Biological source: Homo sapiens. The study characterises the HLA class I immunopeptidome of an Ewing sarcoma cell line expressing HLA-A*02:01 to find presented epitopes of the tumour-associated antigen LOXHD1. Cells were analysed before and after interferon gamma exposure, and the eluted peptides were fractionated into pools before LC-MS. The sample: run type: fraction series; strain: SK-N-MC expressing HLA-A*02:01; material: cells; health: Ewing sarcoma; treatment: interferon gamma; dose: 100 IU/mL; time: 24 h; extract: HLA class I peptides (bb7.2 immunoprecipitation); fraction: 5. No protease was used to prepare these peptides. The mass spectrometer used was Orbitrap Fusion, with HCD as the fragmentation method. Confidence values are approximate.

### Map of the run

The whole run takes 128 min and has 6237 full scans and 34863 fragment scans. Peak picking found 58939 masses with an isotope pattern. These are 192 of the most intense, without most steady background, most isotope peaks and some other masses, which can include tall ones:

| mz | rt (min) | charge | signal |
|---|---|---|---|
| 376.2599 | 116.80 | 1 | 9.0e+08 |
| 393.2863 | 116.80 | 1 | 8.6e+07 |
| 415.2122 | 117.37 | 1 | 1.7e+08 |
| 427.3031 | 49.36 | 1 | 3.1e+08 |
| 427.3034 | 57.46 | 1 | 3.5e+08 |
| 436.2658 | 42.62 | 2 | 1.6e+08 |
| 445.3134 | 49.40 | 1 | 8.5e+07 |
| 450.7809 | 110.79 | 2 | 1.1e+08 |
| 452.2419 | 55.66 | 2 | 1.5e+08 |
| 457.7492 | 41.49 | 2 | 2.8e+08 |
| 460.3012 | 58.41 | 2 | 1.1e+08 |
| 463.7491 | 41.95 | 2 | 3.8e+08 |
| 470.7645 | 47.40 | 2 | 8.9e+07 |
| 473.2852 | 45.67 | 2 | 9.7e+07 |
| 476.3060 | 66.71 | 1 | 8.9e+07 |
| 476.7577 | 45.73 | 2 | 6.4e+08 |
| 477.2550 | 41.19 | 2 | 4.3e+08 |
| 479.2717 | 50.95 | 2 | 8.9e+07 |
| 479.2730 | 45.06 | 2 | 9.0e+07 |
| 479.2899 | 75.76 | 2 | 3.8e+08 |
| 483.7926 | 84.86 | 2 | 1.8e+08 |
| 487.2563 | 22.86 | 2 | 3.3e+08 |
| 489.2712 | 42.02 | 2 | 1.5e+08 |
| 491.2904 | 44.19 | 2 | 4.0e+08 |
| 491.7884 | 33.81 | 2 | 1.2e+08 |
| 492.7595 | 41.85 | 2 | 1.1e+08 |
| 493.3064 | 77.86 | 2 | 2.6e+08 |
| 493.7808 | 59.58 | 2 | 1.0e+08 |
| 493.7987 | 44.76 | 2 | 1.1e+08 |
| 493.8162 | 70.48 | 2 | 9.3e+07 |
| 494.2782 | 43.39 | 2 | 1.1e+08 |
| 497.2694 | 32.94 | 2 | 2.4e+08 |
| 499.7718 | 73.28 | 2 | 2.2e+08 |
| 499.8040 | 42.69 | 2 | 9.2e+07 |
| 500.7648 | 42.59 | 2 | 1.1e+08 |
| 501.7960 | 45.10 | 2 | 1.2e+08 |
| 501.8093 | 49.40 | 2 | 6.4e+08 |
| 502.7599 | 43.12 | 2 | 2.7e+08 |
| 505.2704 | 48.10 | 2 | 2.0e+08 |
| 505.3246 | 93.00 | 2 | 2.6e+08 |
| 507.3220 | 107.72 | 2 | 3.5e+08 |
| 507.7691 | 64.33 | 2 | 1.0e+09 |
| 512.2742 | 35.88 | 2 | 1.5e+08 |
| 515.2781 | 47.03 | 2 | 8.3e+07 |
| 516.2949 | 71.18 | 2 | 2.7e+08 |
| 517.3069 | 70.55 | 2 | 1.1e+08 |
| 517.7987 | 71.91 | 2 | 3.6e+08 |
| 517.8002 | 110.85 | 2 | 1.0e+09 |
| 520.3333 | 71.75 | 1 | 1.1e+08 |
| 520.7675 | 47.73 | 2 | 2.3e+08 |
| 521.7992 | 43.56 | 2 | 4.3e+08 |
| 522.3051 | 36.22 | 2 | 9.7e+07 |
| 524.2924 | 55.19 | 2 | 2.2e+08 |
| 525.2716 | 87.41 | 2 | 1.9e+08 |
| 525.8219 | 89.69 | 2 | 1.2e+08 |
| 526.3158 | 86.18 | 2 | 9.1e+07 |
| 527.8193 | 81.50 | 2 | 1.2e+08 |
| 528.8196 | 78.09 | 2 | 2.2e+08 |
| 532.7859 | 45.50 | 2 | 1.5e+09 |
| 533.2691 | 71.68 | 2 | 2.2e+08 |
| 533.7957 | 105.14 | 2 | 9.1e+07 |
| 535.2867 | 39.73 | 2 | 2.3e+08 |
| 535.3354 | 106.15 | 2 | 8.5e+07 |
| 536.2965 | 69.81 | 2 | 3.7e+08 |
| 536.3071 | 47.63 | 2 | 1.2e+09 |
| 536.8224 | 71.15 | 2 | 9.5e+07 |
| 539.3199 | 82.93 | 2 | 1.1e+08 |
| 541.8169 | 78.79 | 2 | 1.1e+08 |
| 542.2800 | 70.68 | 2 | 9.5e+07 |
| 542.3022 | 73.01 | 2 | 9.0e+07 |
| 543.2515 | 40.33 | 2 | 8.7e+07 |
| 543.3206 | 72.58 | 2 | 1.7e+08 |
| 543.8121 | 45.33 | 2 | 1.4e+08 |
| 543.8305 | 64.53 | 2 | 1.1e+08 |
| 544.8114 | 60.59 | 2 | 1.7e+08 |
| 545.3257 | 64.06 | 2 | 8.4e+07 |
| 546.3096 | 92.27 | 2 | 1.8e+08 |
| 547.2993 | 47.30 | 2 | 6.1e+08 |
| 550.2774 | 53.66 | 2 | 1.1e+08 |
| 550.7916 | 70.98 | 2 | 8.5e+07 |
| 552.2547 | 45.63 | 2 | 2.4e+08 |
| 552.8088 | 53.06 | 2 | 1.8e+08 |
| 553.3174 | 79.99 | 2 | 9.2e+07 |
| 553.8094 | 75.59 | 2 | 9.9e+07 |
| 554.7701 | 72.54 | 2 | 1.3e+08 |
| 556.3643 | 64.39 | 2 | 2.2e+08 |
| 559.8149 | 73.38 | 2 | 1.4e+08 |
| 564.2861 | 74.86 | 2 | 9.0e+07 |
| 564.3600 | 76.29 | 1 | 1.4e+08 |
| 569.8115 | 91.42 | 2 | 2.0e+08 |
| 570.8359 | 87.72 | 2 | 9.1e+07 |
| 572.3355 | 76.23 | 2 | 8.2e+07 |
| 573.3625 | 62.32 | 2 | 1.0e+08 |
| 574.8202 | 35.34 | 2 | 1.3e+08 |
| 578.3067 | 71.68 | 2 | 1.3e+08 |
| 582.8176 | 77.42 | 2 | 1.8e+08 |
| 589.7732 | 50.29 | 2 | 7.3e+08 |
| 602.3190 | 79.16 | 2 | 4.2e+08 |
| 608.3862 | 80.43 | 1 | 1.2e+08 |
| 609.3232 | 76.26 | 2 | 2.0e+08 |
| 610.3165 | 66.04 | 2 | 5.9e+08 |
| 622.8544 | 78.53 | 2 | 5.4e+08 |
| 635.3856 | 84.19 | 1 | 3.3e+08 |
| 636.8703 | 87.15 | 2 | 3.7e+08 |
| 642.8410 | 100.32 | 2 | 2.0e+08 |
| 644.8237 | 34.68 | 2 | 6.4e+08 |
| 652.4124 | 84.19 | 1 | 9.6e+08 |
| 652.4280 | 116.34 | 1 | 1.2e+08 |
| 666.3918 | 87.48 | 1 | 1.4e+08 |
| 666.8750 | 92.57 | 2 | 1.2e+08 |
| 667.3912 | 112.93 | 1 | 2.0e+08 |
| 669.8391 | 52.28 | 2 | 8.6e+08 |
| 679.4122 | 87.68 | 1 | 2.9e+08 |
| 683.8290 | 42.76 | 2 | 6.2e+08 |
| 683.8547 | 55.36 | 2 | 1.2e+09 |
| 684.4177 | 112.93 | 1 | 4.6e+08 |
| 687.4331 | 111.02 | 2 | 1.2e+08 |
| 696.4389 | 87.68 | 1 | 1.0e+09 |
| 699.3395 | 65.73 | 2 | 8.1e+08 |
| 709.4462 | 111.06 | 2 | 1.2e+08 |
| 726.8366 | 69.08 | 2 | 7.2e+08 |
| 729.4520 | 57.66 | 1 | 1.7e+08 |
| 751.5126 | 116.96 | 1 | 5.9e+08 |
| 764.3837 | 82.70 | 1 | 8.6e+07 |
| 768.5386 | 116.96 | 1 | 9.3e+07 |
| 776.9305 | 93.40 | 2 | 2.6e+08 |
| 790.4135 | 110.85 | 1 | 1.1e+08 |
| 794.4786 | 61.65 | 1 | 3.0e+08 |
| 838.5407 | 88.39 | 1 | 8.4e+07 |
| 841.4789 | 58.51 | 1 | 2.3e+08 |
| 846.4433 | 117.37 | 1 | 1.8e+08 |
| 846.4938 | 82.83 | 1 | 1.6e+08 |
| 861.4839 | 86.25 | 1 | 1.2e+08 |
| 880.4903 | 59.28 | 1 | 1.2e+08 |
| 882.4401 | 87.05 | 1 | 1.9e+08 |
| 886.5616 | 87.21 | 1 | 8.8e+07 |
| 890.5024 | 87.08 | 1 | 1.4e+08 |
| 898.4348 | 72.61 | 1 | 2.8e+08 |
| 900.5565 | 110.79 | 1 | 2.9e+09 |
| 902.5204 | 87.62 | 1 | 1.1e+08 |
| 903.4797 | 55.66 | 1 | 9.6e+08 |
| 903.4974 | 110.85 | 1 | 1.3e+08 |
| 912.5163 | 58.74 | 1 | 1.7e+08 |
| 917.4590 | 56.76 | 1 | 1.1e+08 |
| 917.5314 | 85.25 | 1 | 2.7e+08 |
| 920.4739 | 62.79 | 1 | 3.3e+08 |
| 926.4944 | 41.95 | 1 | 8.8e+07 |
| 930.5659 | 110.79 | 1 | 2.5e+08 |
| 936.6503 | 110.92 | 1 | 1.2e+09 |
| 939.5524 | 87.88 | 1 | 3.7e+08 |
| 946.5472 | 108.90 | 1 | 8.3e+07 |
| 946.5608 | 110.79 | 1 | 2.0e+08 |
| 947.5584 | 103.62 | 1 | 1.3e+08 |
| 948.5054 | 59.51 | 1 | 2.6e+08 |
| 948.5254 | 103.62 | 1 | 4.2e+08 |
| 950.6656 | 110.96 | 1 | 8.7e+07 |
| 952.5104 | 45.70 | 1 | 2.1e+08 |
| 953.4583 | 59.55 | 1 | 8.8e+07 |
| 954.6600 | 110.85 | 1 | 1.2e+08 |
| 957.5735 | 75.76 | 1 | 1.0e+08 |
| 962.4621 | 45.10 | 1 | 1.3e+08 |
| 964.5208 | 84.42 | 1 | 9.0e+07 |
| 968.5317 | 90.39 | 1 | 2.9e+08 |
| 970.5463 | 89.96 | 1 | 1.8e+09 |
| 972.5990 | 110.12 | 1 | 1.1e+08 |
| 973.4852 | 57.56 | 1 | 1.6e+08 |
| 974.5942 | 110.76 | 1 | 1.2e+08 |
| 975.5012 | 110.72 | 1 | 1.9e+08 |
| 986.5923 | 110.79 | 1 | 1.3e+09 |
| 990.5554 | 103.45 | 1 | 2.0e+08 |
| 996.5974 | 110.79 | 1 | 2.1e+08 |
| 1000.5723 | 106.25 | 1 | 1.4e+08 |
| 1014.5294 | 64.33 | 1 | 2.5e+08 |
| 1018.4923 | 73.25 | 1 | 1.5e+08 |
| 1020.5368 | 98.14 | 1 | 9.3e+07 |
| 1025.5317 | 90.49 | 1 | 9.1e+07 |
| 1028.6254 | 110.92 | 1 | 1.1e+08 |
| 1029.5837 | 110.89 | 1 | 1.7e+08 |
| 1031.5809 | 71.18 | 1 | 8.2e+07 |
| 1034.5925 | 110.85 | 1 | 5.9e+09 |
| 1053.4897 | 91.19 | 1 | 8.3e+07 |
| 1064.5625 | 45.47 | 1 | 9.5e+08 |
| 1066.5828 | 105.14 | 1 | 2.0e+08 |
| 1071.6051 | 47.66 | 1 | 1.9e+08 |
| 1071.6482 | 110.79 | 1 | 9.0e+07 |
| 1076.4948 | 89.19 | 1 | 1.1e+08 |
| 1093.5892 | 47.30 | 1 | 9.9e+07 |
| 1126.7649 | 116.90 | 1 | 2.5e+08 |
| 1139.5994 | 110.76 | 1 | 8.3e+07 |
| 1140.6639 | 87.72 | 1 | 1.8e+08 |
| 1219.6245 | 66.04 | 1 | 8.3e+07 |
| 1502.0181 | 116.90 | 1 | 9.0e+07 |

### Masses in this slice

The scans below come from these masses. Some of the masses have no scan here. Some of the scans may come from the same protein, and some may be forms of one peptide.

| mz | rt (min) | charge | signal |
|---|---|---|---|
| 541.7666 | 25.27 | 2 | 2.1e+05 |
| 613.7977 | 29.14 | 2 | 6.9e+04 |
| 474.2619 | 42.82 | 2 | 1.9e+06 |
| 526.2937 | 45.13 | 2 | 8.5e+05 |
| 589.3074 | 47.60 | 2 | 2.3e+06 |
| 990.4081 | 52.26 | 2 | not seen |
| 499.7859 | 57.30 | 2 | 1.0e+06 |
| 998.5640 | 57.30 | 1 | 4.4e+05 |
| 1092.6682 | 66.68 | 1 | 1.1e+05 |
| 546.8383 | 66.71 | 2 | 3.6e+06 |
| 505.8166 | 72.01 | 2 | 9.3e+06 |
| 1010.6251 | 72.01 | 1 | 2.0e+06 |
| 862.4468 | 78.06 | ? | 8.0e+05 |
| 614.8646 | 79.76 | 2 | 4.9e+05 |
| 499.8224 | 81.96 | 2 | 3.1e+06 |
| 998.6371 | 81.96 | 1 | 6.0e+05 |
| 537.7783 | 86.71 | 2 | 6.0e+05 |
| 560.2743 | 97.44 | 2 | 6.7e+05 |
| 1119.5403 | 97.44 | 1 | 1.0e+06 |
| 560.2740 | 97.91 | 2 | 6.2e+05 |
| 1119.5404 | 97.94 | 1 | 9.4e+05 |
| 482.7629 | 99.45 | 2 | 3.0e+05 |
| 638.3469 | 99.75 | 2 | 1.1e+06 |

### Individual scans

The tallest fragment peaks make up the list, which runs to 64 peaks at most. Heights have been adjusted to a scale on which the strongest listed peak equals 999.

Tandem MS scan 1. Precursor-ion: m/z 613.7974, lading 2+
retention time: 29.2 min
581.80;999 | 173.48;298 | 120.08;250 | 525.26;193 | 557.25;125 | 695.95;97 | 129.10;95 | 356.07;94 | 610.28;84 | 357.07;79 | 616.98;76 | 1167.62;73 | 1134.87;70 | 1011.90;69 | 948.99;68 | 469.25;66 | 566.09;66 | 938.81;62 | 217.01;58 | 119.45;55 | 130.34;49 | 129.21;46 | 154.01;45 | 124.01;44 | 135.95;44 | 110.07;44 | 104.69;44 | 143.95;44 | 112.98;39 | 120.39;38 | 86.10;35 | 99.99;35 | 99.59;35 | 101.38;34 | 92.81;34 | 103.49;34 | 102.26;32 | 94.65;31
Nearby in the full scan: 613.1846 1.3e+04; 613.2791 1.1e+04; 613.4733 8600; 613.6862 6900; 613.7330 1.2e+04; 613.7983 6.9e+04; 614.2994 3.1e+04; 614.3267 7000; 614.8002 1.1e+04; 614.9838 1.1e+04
Fragment matches: no assignments
Shortlist: no reliable match

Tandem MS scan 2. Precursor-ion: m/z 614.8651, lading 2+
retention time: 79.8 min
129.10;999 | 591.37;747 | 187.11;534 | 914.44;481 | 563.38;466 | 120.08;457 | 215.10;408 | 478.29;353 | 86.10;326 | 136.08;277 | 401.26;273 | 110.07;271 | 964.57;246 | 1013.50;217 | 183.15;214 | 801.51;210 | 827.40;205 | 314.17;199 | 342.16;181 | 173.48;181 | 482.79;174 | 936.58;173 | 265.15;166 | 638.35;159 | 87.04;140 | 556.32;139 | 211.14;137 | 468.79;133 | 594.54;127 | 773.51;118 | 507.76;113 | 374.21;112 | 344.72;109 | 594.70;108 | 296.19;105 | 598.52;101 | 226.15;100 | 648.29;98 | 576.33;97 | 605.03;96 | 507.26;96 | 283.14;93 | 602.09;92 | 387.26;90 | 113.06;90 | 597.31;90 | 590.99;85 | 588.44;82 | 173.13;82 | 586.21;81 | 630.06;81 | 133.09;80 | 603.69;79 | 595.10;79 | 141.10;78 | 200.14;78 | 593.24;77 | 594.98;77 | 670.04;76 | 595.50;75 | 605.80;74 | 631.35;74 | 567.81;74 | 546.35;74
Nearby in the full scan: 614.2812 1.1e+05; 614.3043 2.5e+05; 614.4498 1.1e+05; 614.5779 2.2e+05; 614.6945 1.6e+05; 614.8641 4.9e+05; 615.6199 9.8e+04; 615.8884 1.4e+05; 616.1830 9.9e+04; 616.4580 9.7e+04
Fragment matches:
265.15 y2 +FV
638.35 y5 +PLY
478.29 b4
591.37 b5 +I
296.19 b5^2+
344.72 b6^2+ +P
801.51 b7 +L
401.26 b7^2+
964.57 b8 +Y
482.79 b8^2+
556.32 b9^2+ +F
563.38 a5
773.51 a7
936.58 a8
374.21 int(PLY)
86.10 immonium L/I
110.07 immonium H
120.08 immonium F
136.08 immonium Y
Shortlist:
1. RIAHIPLYFV (prob. 0.90)

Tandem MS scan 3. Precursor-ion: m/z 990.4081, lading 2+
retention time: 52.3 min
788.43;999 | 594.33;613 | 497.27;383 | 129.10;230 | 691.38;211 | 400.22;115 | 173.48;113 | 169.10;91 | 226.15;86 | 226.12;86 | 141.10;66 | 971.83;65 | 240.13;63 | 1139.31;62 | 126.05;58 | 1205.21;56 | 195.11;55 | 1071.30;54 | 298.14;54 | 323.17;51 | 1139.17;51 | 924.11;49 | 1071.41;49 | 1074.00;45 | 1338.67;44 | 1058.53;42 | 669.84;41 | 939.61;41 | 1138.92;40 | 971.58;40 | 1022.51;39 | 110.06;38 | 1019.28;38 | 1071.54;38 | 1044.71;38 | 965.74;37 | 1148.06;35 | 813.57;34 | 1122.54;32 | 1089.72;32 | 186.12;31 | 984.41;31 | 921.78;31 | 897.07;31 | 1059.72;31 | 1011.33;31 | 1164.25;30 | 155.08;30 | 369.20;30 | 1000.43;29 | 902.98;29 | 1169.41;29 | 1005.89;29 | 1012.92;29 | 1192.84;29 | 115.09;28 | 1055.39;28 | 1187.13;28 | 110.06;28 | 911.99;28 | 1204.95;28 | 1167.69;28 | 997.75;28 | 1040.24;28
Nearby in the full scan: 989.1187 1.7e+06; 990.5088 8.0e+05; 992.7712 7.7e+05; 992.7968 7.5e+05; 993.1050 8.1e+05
Fragment matches: no assignments
Shortlist: none found

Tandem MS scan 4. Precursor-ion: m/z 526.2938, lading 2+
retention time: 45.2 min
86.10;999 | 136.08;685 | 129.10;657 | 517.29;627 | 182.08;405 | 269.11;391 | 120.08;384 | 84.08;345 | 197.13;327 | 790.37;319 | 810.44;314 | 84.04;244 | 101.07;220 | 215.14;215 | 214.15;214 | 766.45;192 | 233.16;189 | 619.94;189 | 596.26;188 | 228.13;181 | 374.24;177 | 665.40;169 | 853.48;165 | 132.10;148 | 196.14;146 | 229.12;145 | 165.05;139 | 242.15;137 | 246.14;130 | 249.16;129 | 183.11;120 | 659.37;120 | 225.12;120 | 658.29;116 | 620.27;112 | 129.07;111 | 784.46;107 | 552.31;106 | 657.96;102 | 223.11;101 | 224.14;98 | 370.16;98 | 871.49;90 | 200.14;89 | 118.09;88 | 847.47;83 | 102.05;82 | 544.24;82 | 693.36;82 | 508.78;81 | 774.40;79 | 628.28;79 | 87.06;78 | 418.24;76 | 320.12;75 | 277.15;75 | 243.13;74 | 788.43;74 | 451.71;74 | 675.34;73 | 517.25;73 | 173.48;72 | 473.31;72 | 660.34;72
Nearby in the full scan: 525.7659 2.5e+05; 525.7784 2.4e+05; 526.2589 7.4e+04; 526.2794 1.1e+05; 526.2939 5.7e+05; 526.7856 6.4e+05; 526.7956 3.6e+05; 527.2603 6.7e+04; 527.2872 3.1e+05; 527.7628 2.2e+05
Fragment matches:
118.09 y1 +V
246.14 y2 +Q
374.24 y3 +K
473.31 y4 +V
810.44 y7 +SSY
242.15 b2 +QL
228.13 y2-H2O
229.12 y2-NH3
224.14 b2-H2O
225.12 b2-NH3
660.34 b6-H2O
788.43 b7-H2O
101.07 a1
214.15 a2
517.29 parent-H2O^2+
84.04 immonium Q-NH3
84.08 immonium K-NH3
86.10 immonium L/I
136.08 immonium Y
Shortlist:
1. QLSSYVKQV (prob. 0.99)

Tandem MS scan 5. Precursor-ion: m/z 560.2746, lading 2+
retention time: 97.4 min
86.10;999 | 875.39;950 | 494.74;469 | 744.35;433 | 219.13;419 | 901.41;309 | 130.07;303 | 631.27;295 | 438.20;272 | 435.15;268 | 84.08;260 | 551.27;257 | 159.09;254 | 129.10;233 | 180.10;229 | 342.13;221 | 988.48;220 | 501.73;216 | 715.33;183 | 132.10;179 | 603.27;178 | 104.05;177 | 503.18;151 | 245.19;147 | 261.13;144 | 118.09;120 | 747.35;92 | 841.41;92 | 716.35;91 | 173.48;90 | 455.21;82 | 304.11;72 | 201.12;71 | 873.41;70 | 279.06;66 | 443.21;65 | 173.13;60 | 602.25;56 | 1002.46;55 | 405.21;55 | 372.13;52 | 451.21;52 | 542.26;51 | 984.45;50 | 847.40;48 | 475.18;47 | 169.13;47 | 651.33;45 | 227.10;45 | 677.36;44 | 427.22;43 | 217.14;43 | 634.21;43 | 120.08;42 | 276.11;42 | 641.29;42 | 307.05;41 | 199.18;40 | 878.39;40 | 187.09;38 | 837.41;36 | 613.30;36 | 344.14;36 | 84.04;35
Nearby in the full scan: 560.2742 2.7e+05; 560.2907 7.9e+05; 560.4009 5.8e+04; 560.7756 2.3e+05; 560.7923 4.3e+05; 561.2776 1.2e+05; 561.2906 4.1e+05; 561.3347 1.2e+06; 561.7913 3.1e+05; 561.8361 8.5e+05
Fragment matches:
118.09 y1 +V
219.13 y2 +T
405.21 y3 +W
261.13 b2 +LM[+15.9949]
602.25 b5 +PED
715.33 b6 +L
901.41 b7 +W
1002.46 b8 +T
201.12 y2-H2O
744.35 y6-H2O
841.41 y7-H2O
651.33 b6-CH4SO
837.41 b7-CH4SO
984.45 b8-H2O
551.27 parent-H2O^2+
342.13 int(PED)
455.21 int(PEDL)
641.29 int(PEDLW)
84.04 immonium E-H2O
86.10 immonium L/I
104.05 immonium M
159.09 immonium W
Shortlist:
1. LM[+15.9949]PEDLWTV (prob. 0.99)

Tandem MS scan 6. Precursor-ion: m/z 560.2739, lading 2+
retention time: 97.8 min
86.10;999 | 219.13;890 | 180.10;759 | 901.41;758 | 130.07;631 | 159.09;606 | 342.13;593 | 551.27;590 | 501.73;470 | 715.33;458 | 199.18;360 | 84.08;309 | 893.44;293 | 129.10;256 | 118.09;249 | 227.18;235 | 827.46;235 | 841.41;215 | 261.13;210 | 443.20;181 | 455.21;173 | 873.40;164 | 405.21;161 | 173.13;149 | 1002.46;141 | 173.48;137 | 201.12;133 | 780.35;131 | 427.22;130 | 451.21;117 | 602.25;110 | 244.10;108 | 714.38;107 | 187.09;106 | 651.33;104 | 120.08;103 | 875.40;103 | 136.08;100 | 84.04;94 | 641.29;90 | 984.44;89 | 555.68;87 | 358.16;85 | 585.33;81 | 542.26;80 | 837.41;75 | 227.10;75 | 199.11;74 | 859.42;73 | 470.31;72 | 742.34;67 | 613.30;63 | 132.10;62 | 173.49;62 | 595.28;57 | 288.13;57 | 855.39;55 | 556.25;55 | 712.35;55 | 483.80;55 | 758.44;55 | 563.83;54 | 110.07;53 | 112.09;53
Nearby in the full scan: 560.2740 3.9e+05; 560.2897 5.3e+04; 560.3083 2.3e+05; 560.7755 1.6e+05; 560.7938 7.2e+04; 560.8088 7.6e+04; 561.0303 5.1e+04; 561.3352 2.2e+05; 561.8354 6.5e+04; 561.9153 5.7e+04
The same precursor as scan 5 and at about the same time. The peaks in common include scan 5's b2, b5, b6, b7, b8, y1, y2 and y3.
Fragment matches:
118.09 y1 +V
219.13 y2 +T
405.21 y3 +W
859.42 y7
261.13 b2 +LM[+15.9949]
602.25 b5 +PED
715.33 b6 +L
901.41 b7 +W
1002.46 b8 +T
201.12 y2-H2O
841.41 y7-H2O
837.41 b7-CH4SO
984.44 b8-H2O
551.27 parent-H2O^2+
199.11 int(PE-CO)
227.10 int(PE)
288.13 int(WT)
342.13 int(PED)
358.16 int(EDL)
455.21 int(PEDL)
641.29 int(PEDLW)
742.34 int(PEDLWT)
84.04 immonium E-H2O
86.10 immonium L/I
159.09 immonium W
Shortlist:
1. LM[+15.9949]PEDLWTV (prob. 0.99)

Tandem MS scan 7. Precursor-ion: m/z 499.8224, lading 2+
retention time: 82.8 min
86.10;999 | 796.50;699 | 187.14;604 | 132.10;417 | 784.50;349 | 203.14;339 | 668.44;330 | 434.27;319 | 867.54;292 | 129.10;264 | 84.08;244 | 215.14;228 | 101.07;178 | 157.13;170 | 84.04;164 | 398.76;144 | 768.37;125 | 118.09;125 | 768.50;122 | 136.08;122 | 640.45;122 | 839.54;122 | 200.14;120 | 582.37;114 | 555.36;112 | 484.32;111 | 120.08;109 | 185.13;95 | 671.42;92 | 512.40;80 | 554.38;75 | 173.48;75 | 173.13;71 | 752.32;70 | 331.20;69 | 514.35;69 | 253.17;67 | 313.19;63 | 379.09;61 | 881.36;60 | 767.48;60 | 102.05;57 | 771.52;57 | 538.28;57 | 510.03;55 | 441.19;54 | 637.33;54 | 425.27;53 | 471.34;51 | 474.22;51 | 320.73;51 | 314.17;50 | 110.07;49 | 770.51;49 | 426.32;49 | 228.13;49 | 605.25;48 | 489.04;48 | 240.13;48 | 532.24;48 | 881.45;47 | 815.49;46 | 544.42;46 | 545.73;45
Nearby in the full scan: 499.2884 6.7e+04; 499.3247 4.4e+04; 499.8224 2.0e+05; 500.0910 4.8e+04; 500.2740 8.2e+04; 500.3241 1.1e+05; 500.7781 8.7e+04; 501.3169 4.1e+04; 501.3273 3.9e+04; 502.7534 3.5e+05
Fragment matches:
132.10 y1 +L
203.14 y2 +A
331.20 y3 +Q
671.42 y6 +RAL
784.50 y7 +L
215.14 b2 +TL
484.32 b4 +LR
555.36 b5 +A
668.44 b6 +L
796.50 b7 +Q
398.76 b7^2+
867.54 b8 +A
434.27 b8^2+
185.13 y2-H2O
313.19 y3-H2O
314.17 y3-NH3
767.48 y7-NH3
425.27 b8-H2O^2+
187.14 a2
640.45 a6
768.50 a7
839.54 a8
84.04 immonium Q-NH3
86.10 immonium L/I
101.07 immonium Q
Shortlist:
1. TLLRALQAL (prob. 0.99)

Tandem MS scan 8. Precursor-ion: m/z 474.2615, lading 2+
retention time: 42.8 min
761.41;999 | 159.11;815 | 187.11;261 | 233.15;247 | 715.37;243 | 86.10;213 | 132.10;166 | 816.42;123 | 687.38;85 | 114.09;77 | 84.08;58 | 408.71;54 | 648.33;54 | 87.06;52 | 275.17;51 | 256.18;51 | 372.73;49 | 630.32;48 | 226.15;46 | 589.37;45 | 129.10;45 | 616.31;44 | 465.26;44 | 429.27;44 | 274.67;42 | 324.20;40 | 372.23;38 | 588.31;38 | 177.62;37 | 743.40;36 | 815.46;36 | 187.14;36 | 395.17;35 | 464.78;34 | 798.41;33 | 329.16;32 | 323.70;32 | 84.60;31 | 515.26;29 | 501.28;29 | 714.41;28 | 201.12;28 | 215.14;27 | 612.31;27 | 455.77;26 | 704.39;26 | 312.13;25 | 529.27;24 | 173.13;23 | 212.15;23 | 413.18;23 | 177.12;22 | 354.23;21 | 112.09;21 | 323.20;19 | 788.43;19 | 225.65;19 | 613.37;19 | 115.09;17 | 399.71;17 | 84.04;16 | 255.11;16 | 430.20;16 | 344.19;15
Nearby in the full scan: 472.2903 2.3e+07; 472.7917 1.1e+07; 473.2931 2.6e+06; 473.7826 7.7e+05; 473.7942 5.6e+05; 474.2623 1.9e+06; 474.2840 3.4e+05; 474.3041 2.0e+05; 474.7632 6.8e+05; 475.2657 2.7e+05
Fragment matches:
132.10 y1 +L
233.15 y2 +T
589.37 y5 +RTV
704.39 y6 +D
761.41 y7 +G
187.11 b2 +SV
515.26 b5 +GDR
616.31 b6 +T
715.37 b7 +V
816.42 b8 +T
408.71 b8^2+
114.09 y1-H2O
215.14 y2-H2O
743.40 y7-H2O
798.41 b8-H2O
399.71 b8-H2O^2+
159.11 a2
588.31 a6
687.38 a7
788.43 a8
465.26 parent-H2O^2+
173.13 int(TV-CO)
201.12 int(TV)
329.16 int(GDR)
430.20 int(GDRT)
86.10 immonium L/I
112.09 immonium R-NH3
Shortlist:
1. SVGDRTVTL (prob. 0.98)

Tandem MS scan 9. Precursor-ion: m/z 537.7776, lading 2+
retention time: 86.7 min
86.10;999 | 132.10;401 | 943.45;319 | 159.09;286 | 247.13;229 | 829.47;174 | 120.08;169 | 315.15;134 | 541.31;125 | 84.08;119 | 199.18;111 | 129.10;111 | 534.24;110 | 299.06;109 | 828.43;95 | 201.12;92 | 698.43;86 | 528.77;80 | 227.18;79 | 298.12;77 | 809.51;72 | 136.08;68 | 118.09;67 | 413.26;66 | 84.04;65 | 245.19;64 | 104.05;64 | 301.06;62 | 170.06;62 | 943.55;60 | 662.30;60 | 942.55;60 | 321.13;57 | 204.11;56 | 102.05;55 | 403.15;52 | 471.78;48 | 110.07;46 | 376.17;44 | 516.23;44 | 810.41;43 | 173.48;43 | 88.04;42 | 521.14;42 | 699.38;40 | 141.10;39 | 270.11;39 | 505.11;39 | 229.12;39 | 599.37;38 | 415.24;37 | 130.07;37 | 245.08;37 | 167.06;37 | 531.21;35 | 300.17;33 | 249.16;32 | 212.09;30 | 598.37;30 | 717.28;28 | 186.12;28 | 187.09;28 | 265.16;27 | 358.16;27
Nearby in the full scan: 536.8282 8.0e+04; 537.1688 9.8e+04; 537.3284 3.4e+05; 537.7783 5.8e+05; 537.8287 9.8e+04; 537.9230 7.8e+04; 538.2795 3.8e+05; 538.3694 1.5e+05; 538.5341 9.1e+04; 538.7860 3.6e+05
Fragment matches:
132.10 y1 +L
247.13 y2 +D
376.17 y3 +E
534.24 y5 +GT
662.30 y6 +Q
227.18 b2 +IL
413.26 b3 +W
541.31 b4 +Q
699.38 b6 +GT
828.43 b7 +E
943.45 b8 +D
229.12 y2-H2O
358.16 y3-H2O
516.23 y5-H2O
810.41 b7-H2O
199.18 a2
528.77 parent-H2O^2+
245.08 int(ED)
300.17 int(LW)
315.15 int(WQ)
403.15 int(GTED)
84.04 immonium E-H2O
86.10 immonium L/I
88.04 immonium D
102.05 immonium E
159.09 immonium W
Shortlist:
1. ILWQGTEDL (prob. 0.99)

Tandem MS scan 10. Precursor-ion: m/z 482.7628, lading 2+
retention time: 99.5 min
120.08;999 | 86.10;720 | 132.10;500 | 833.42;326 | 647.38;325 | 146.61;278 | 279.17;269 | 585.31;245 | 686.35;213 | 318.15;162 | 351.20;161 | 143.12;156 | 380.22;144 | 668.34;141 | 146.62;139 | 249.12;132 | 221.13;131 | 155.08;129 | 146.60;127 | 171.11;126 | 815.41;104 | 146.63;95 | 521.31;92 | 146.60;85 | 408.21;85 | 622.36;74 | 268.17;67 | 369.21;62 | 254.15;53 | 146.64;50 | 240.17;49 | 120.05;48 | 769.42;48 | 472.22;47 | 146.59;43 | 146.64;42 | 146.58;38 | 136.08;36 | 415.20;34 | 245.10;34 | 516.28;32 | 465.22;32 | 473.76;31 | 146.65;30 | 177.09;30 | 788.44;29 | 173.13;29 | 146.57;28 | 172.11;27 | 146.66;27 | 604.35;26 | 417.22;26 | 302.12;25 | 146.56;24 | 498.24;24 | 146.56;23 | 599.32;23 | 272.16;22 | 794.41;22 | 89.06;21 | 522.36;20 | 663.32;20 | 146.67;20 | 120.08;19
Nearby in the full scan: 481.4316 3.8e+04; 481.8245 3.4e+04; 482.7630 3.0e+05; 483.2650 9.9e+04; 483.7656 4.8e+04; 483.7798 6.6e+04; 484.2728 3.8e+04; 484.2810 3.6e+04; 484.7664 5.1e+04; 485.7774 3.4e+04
Fragment matches:
132.10 y1 +I
279.17 y2 +F
647.38 y6
794.41 y7 +M[+15.9949]
171.11 b2 +GI
318.15 b3 +M[+15.9949]
415.20 b4 +P
686.35 b7 +LTG
833.42 b8 +F
254.15 b3-CH4SO
351.20 b4-CH4SO
622.36 b7-CH4SO
668.34 b7-H2O
769.42 b8-CH4SO
815.41 b8-H2O
143.12 a2
473.76 parent-H2O^2+
245.10 int(M[+15.9949]P)
272.16 int(LTG)
369.21 int(PLTG)
516.28 int(PLTGF)
86.10 immonium L/I
120.08 immonium F
Shortlist:
1. GIM[+15.9949]PLTGFI (prob. 0.75)

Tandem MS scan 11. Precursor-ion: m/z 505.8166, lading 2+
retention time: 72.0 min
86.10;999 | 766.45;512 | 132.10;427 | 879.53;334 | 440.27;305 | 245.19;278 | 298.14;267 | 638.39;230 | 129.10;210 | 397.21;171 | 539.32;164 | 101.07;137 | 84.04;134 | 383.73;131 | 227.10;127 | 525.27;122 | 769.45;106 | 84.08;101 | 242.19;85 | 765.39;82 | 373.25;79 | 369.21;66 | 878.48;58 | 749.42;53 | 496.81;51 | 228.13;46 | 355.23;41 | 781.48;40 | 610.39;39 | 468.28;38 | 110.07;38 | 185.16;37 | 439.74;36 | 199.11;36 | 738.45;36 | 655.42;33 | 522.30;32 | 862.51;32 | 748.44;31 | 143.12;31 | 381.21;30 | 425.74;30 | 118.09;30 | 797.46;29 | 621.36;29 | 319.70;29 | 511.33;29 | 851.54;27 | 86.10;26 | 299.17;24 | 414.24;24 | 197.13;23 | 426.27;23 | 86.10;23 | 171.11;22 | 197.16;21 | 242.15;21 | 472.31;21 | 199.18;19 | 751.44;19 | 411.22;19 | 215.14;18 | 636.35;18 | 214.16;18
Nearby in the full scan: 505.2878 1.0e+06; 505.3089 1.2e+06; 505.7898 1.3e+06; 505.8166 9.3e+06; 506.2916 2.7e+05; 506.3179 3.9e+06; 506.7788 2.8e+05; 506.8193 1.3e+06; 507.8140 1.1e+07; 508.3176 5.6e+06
Fragment matches:
132.10 y1 +I
245.19 y2 +L
373.25 y3 +Q
472.31 y4 +V
769.45 y7 +PEA
242.19 b2 +KL
468.28 b4 +PE
539.32 b5 +A
638.39 b6 +V
319.70 b6^2+
766.45 b7 +Q
383.73 b7^2+
879.53 b8 +L
440.27 b8^2+
355.23 y3-H2O
751.44 y7-H2O
522.30 b5-NH3
621.36 b6-NH3
748.44 b7-H2O
749.42 b7-NH3
862.51 b8-NH3
511.33 a5
610.39 a6
738.45 a7
851.54 a8
496.81 parent-H2O^2+
143.12 int(AV-CO)
171.11 int(AV)
199.11 int(PE-CO)
214.16 int(QL-CO)
227.10 int(PE)
228.13 int(VQ)
242.15 int(QL)
298.14 int(PEA)
299.17 int(AVQ)
397.21 int(PEAV)
411.22 int(LPEA)
525.27 int(PEAVQ)
84.04 immonium E-H2O
84.08 immonium K-NH3
86.10 immonium L/I
101.07 immonium Q
Shortlist:
1. KLPEAVQLI (prob. 0.99)

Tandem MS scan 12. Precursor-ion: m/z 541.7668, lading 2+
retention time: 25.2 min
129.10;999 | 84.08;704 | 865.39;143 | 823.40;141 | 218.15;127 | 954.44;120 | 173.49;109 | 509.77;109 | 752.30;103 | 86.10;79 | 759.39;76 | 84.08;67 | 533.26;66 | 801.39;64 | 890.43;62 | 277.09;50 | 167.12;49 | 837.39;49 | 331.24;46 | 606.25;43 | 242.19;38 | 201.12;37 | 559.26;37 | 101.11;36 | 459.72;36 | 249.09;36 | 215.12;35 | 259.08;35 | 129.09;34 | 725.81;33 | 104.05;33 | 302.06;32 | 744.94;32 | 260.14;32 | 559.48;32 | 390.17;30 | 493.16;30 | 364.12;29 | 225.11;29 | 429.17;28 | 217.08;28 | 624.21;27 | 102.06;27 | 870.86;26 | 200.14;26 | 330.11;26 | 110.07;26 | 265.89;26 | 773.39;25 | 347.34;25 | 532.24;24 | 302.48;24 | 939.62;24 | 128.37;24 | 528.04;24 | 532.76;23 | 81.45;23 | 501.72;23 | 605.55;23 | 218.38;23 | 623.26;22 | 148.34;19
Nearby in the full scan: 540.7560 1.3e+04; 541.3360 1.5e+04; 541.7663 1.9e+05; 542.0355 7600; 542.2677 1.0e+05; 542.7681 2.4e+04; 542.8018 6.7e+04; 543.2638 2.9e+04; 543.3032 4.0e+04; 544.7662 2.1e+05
Fragment matches:
218.15 y2 +KA
331.24 y3 +L
823.40 y7
954.44 y8 +M
260.14 b2 +KM
623.26 b5 +SEM[+15.9949]
752.30 b6 +E
865.39 b7 +L
200.14 y2-H2O
201.12 y2-NH3
759.39 y7-CH4SO
890.43 y8-CH4SO
559.26 b5-CH4SO
801.39 b7-CH4SO
101.11 a1
837.39 a7
509.77 parent-CH4SO^2+
532.76 parent-H2O^2+
533.26 parent-NH3^2+
364.12 int(SEM[+15.9949])
390.17 int(M[+15.9949]EL)
493.16 int(SEM[+15.9949]E)
84.08 immonium K-NH3
86.10 immonium L/I
102.06 immonium E
104.05 immonium M
Shortlist:
1. KMSEM[+15.9949]ELKA (prob. 0.99)

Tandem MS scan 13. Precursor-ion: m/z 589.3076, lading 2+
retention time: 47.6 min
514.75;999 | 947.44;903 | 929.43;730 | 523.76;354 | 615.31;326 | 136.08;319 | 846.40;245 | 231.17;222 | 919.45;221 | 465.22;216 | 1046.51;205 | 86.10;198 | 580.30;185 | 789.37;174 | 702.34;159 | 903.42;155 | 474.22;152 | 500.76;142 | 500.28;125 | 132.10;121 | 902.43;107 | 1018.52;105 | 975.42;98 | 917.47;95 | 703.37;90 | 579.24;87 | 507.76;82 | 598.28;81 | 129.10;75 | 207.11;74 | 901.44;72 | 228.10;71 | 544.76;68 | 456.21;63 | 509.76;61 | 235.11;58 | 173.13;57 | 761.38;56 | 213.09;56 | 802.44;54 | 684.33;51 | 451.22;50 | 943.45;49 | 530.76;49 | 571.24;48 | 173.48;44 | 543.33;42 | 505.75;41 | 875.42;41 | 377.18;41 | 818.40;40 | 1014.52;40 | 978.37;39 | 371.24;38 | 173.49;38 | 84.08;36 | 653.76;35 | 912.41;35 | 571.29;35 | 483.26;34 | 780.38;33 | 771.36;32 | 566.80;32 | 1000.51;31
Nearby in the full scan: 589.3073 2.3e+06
Fragment matches:
132.10 y1 +L
231.17 y2 +V
371.24 b3 +RTL
500.28 b4 +E
615.31 b5 +D
702.34 b6 +S
789.37 b7 +S
846.40 b8 +G
947.44 b9 +T
474.22 b9^2+
1046.51 b10 +V
523.76 b10^2+
483.26 b4-NH3
598.28 b5-NH3
684.33 b6-H2O
771.36 b7-H2O
929.43 b9-H2O
465.22 b9-H2O^2+
514.75 b10-H2O^2+
761.38 a7
818.40 a8
919.45 a9
1018.52 a10
580.30 parent-H2O^2+
86.10 immonium L/I
Shortlist:
1. RTLEDSSGTVL (prob. 0.99)

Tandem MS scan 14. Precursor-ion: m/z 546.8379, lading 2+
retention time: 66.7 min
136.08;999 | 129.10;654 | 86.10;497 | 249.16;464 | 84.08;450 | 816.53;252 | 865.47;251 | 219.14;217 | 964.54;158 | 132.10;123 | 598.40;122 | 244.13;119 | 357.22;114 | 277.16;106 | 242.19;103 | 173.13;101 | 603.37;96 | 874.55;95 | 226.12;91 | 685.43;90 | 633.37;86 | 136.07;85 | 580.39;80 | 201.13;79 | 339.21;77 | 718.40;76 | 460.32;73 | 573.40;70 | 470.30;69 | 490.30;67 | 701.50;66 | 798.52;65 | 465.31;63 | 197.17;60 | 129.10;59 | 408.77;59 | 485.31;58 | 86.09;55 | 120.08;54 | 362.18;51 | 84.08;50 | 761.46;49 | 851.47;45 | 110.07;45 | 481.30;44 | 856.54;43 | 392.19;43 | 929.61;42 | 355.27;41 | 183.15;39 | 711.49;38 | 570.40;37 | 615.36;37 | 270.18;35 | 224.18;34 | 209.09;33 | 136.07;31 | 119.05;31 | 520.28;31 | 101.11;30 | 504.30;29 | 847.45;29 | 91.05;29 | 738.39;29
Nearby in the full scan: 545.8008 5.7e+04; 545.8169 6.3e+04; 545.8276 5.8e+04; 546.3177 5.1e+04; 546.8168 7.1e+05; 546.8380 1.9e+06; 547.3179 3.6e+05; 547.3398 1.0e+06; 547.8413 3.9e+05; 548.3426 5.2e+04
Fragment matches:
132.10 y1 +L
219.14 y2 +S
460.32 y4 +KI
573.40 y5 +L
701.50 y6 +K
816.53 y7 +D
408.77 y7^2+
929.61 y8 +L
465.31 y8^2+
277.16 b2 +YL
392.19 b3 +D
520.28 b4 +K
633.37 b5 +L
761.46 b6 +K
874.55 b7 +I
481.30 b8^2+ +S
201.13 y2-H2O
798.52 y7-H2O
615.36 b5-H2O
856.54 b7-H2O
249.16 a2
242.19 int(KL)
244.13 int(DK)
355.27 int(LKI)
357.22 int(LDK)
470.30 int(LDKL)
485.31 int(DKLK)
84.08 immonium K-NH3
86.10 immonium L/I
101.11 immonium K
136.08 immonium Y
Shortlist:
1. YLDKLKISL (prob. 0.99)

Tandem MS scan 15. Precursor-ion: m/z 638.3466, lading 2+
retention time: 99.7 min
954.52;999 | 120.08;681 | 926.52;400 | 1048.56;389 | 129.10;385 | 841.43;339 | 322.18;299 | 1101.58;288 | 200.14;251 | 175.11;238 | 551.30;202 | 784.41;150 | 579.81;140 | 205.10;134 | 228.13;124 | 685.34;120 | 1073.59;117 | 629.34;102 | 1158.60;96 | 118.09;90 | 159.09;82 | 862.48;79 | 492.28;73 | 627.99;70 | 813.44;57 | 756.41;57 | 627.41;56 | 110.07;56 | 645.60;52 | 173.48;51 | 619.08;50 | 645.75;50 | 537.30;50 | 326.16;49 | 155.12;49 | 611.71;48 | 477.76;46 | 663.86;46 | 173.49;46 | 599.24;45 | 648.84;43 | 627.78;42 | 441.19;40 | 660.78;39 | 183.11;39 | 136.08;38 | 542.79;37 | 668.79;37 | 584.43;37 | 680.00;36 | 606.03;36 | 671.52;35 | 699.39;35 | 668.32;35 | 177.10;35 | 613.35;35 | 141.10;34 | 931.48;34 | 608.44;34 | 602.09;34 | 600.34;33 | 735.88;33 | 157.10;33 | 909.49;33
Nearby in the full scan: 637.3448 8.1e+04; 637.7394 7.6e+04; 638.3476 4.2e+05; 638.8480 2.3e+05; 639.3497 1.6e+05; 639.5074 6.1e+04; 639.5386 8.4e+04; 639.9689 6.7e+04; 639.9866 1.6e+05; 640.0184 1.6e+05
Fragment matches:
118.09 y1 +V
175.11 y2 +G
322.18 y3 +F
492.28 y5 +GL
862.48 y8 +RDV
1048.56 y9 +W
228.13 b2 +NI
685.34 b5 +WRD
784.41 b6 +V
841.43 b7 +G
954.52 b8 +L
477.76 b8^2+
1101.58 b9 +F
551.30 b9^2+
1158.60 b10 +G
579.81 b10^2+
157.10 y2-H2O
668.32 b5-NH3
542.79 b9-NH3^2+
200.14 a2
756.41 a6
813.44 a7
926.52 a8
1073.59 a9
629.34 parent-H2O^2+
177.10 int(FG-CO)
205.10 int(FG)
120.08 immonium F
159.09 immonium W
Shortlist:
1. NIWRDVGLFGV (prob. 0.99)

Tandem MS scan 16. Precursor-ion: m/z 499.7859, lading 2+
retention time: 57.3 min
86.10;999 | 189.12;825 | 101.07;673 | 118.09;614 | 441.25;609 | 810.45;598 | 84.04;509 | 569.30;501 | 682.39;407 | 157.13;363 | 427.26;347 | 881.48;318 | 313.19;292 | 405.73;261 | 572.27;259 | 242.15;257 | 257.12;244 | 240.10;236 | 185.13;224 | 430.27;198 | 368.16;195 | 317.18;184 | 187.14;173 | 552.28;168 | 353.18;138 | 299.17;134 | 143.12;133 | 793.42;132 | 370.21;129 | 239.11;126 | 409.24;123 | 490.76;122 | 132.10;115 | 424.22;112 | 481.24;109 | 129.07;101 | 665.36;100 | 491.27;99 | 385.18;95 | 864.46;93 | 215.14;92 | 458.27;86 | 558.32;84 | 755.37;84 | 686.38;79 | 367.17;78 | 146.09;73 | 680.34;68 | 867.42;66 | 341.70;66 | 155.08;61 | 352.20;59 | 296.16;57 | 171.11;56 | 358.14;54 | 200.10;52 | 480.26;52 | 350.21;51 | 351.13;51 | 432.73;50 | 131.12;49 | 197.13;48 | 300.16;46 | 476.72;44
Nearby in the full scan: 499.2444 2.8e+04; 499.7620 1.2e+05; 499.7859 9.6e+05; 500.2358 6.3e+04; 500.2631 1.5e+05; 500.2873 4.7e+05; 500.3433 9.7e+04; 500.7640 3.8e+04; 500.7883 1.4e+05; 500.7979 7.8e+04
Fragment matches:
118.09 y1 +V
189.12 y2 +A
317.18 y3 +Q
430.27 y4 +L
558.32 y5 +Q
686.38 y6 +Q
185.13 b2 +AL
313.19 b3 +Q
441.25 b4 +Q
569.30 b5 +Q
682.39 b6 +L
810.45 b7 +Q
881.48 b8 +A
171.11 y2-H2O
299.17 y3-H2O
300.16 y3-NH3
296.16 b3-NH3
424.22 b4-NH3
552.28 b5-NH3
665.36 b6-NH3
793.42 b7-NH3
864.46 b8-NH3
157.13 a2
491.27 parent-NH3^2+
200.10 int(QA)
242.15 int(LQ)
257.12 int(QQ)
370.21 int(LQQ)
385.18 int(QQQ)
84.04 immonium Q-NH3
86.10 immonium L/I
101.07 immonium Q
Shortlist:
1. ALQQQLQAV (prob. 0.99)

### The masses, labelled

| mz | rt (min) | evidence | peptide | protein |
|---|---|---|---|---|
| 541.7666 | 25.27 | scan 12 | KMSEM[+15.9949]ELKA | PRRC2C |
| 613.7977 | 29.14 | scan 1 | no label | - |
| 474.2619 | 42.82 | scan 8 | SVGDRTVTL | RAB24 |
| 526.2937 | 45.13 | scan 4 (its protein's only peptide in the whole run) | QLSSYVKQV | LETM2 (rests on one peptide) |
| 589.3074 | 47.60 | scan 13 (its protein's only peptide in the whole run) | RTLEDSSGTVL | AMOTL2 (rests on one peptide) |
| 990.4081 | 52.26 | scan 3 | no label | - |
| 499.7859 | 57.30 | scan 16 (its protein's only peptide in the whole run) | ALQQQLQAV | HMG20B (rests on one peptide) |
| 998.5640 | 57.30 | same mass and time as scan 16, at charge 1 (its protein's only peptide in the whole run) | ALQQQLQAV | HMG20B (rests on one peptide) |
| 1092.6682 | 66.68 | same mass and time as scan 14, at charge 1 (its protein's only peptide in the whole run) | YLDKLKISL | MPND (rests on one peptide) |
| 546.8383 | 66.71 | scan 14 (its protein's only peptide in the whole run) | YLDKLKISL | MPND (rests on one peptide) |
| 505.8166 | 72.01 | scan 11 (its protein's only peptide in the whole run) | KLPEAVQLI | NAPG (rests on one peptide) |
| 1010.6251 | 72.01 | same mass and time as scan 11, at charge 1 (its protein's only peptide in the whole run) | KLPEAVQLI | NAPG (rests on one peptide) |
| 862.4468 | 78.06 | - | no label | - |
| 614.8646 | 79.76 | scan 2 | RIAHIPLYFV | AAAS |
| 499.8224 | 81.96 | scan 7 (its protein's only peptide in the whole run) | TLLRALQAL | VPS25 (rests on one peptide) |
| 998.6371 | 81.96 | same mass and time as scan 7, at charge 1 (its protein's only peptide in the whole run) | TLLRALQAL | VPS25 (rests on one peptide) |
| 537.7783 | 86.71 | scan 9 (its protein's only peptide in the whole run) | ILWQGTEDL | PDE6D (rests on one peptide) |
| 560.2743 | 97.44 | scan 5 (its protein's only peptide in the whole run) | LM[+15.9949]PEDLWTV | INPP5K (rests on one peptide) |
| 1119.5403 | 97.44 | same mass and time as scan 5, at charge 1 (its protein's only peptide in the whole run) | LM[+15.9949]PEDLWTV | INPP5K (rests on one peptide) |
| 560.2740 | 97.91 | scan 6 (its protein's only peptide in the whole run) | LM[+15.9949]PEDLWTV | INPP5K (rests on one peptide) |
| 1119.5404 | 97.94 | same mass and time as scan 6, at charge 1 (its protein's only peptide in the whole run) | LM[+15.9949]PEDLWTV | INPP5K (rests on one peptide) |
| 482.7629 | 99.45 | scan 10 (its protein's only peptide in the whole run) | GIM[+15.9949]PLTGFI (uncertain) | SLC10A2, if the peptide is right (rests on one peptide) |
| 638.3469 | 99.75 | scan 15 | NIWRDVGLFGV | AAAS |

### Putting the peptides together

- Scans 2 and 15: 2 peptides of Aladin (AAAS, Q9NRG9). These scans cover residues 82-92 and 478-487 of its 546 residues.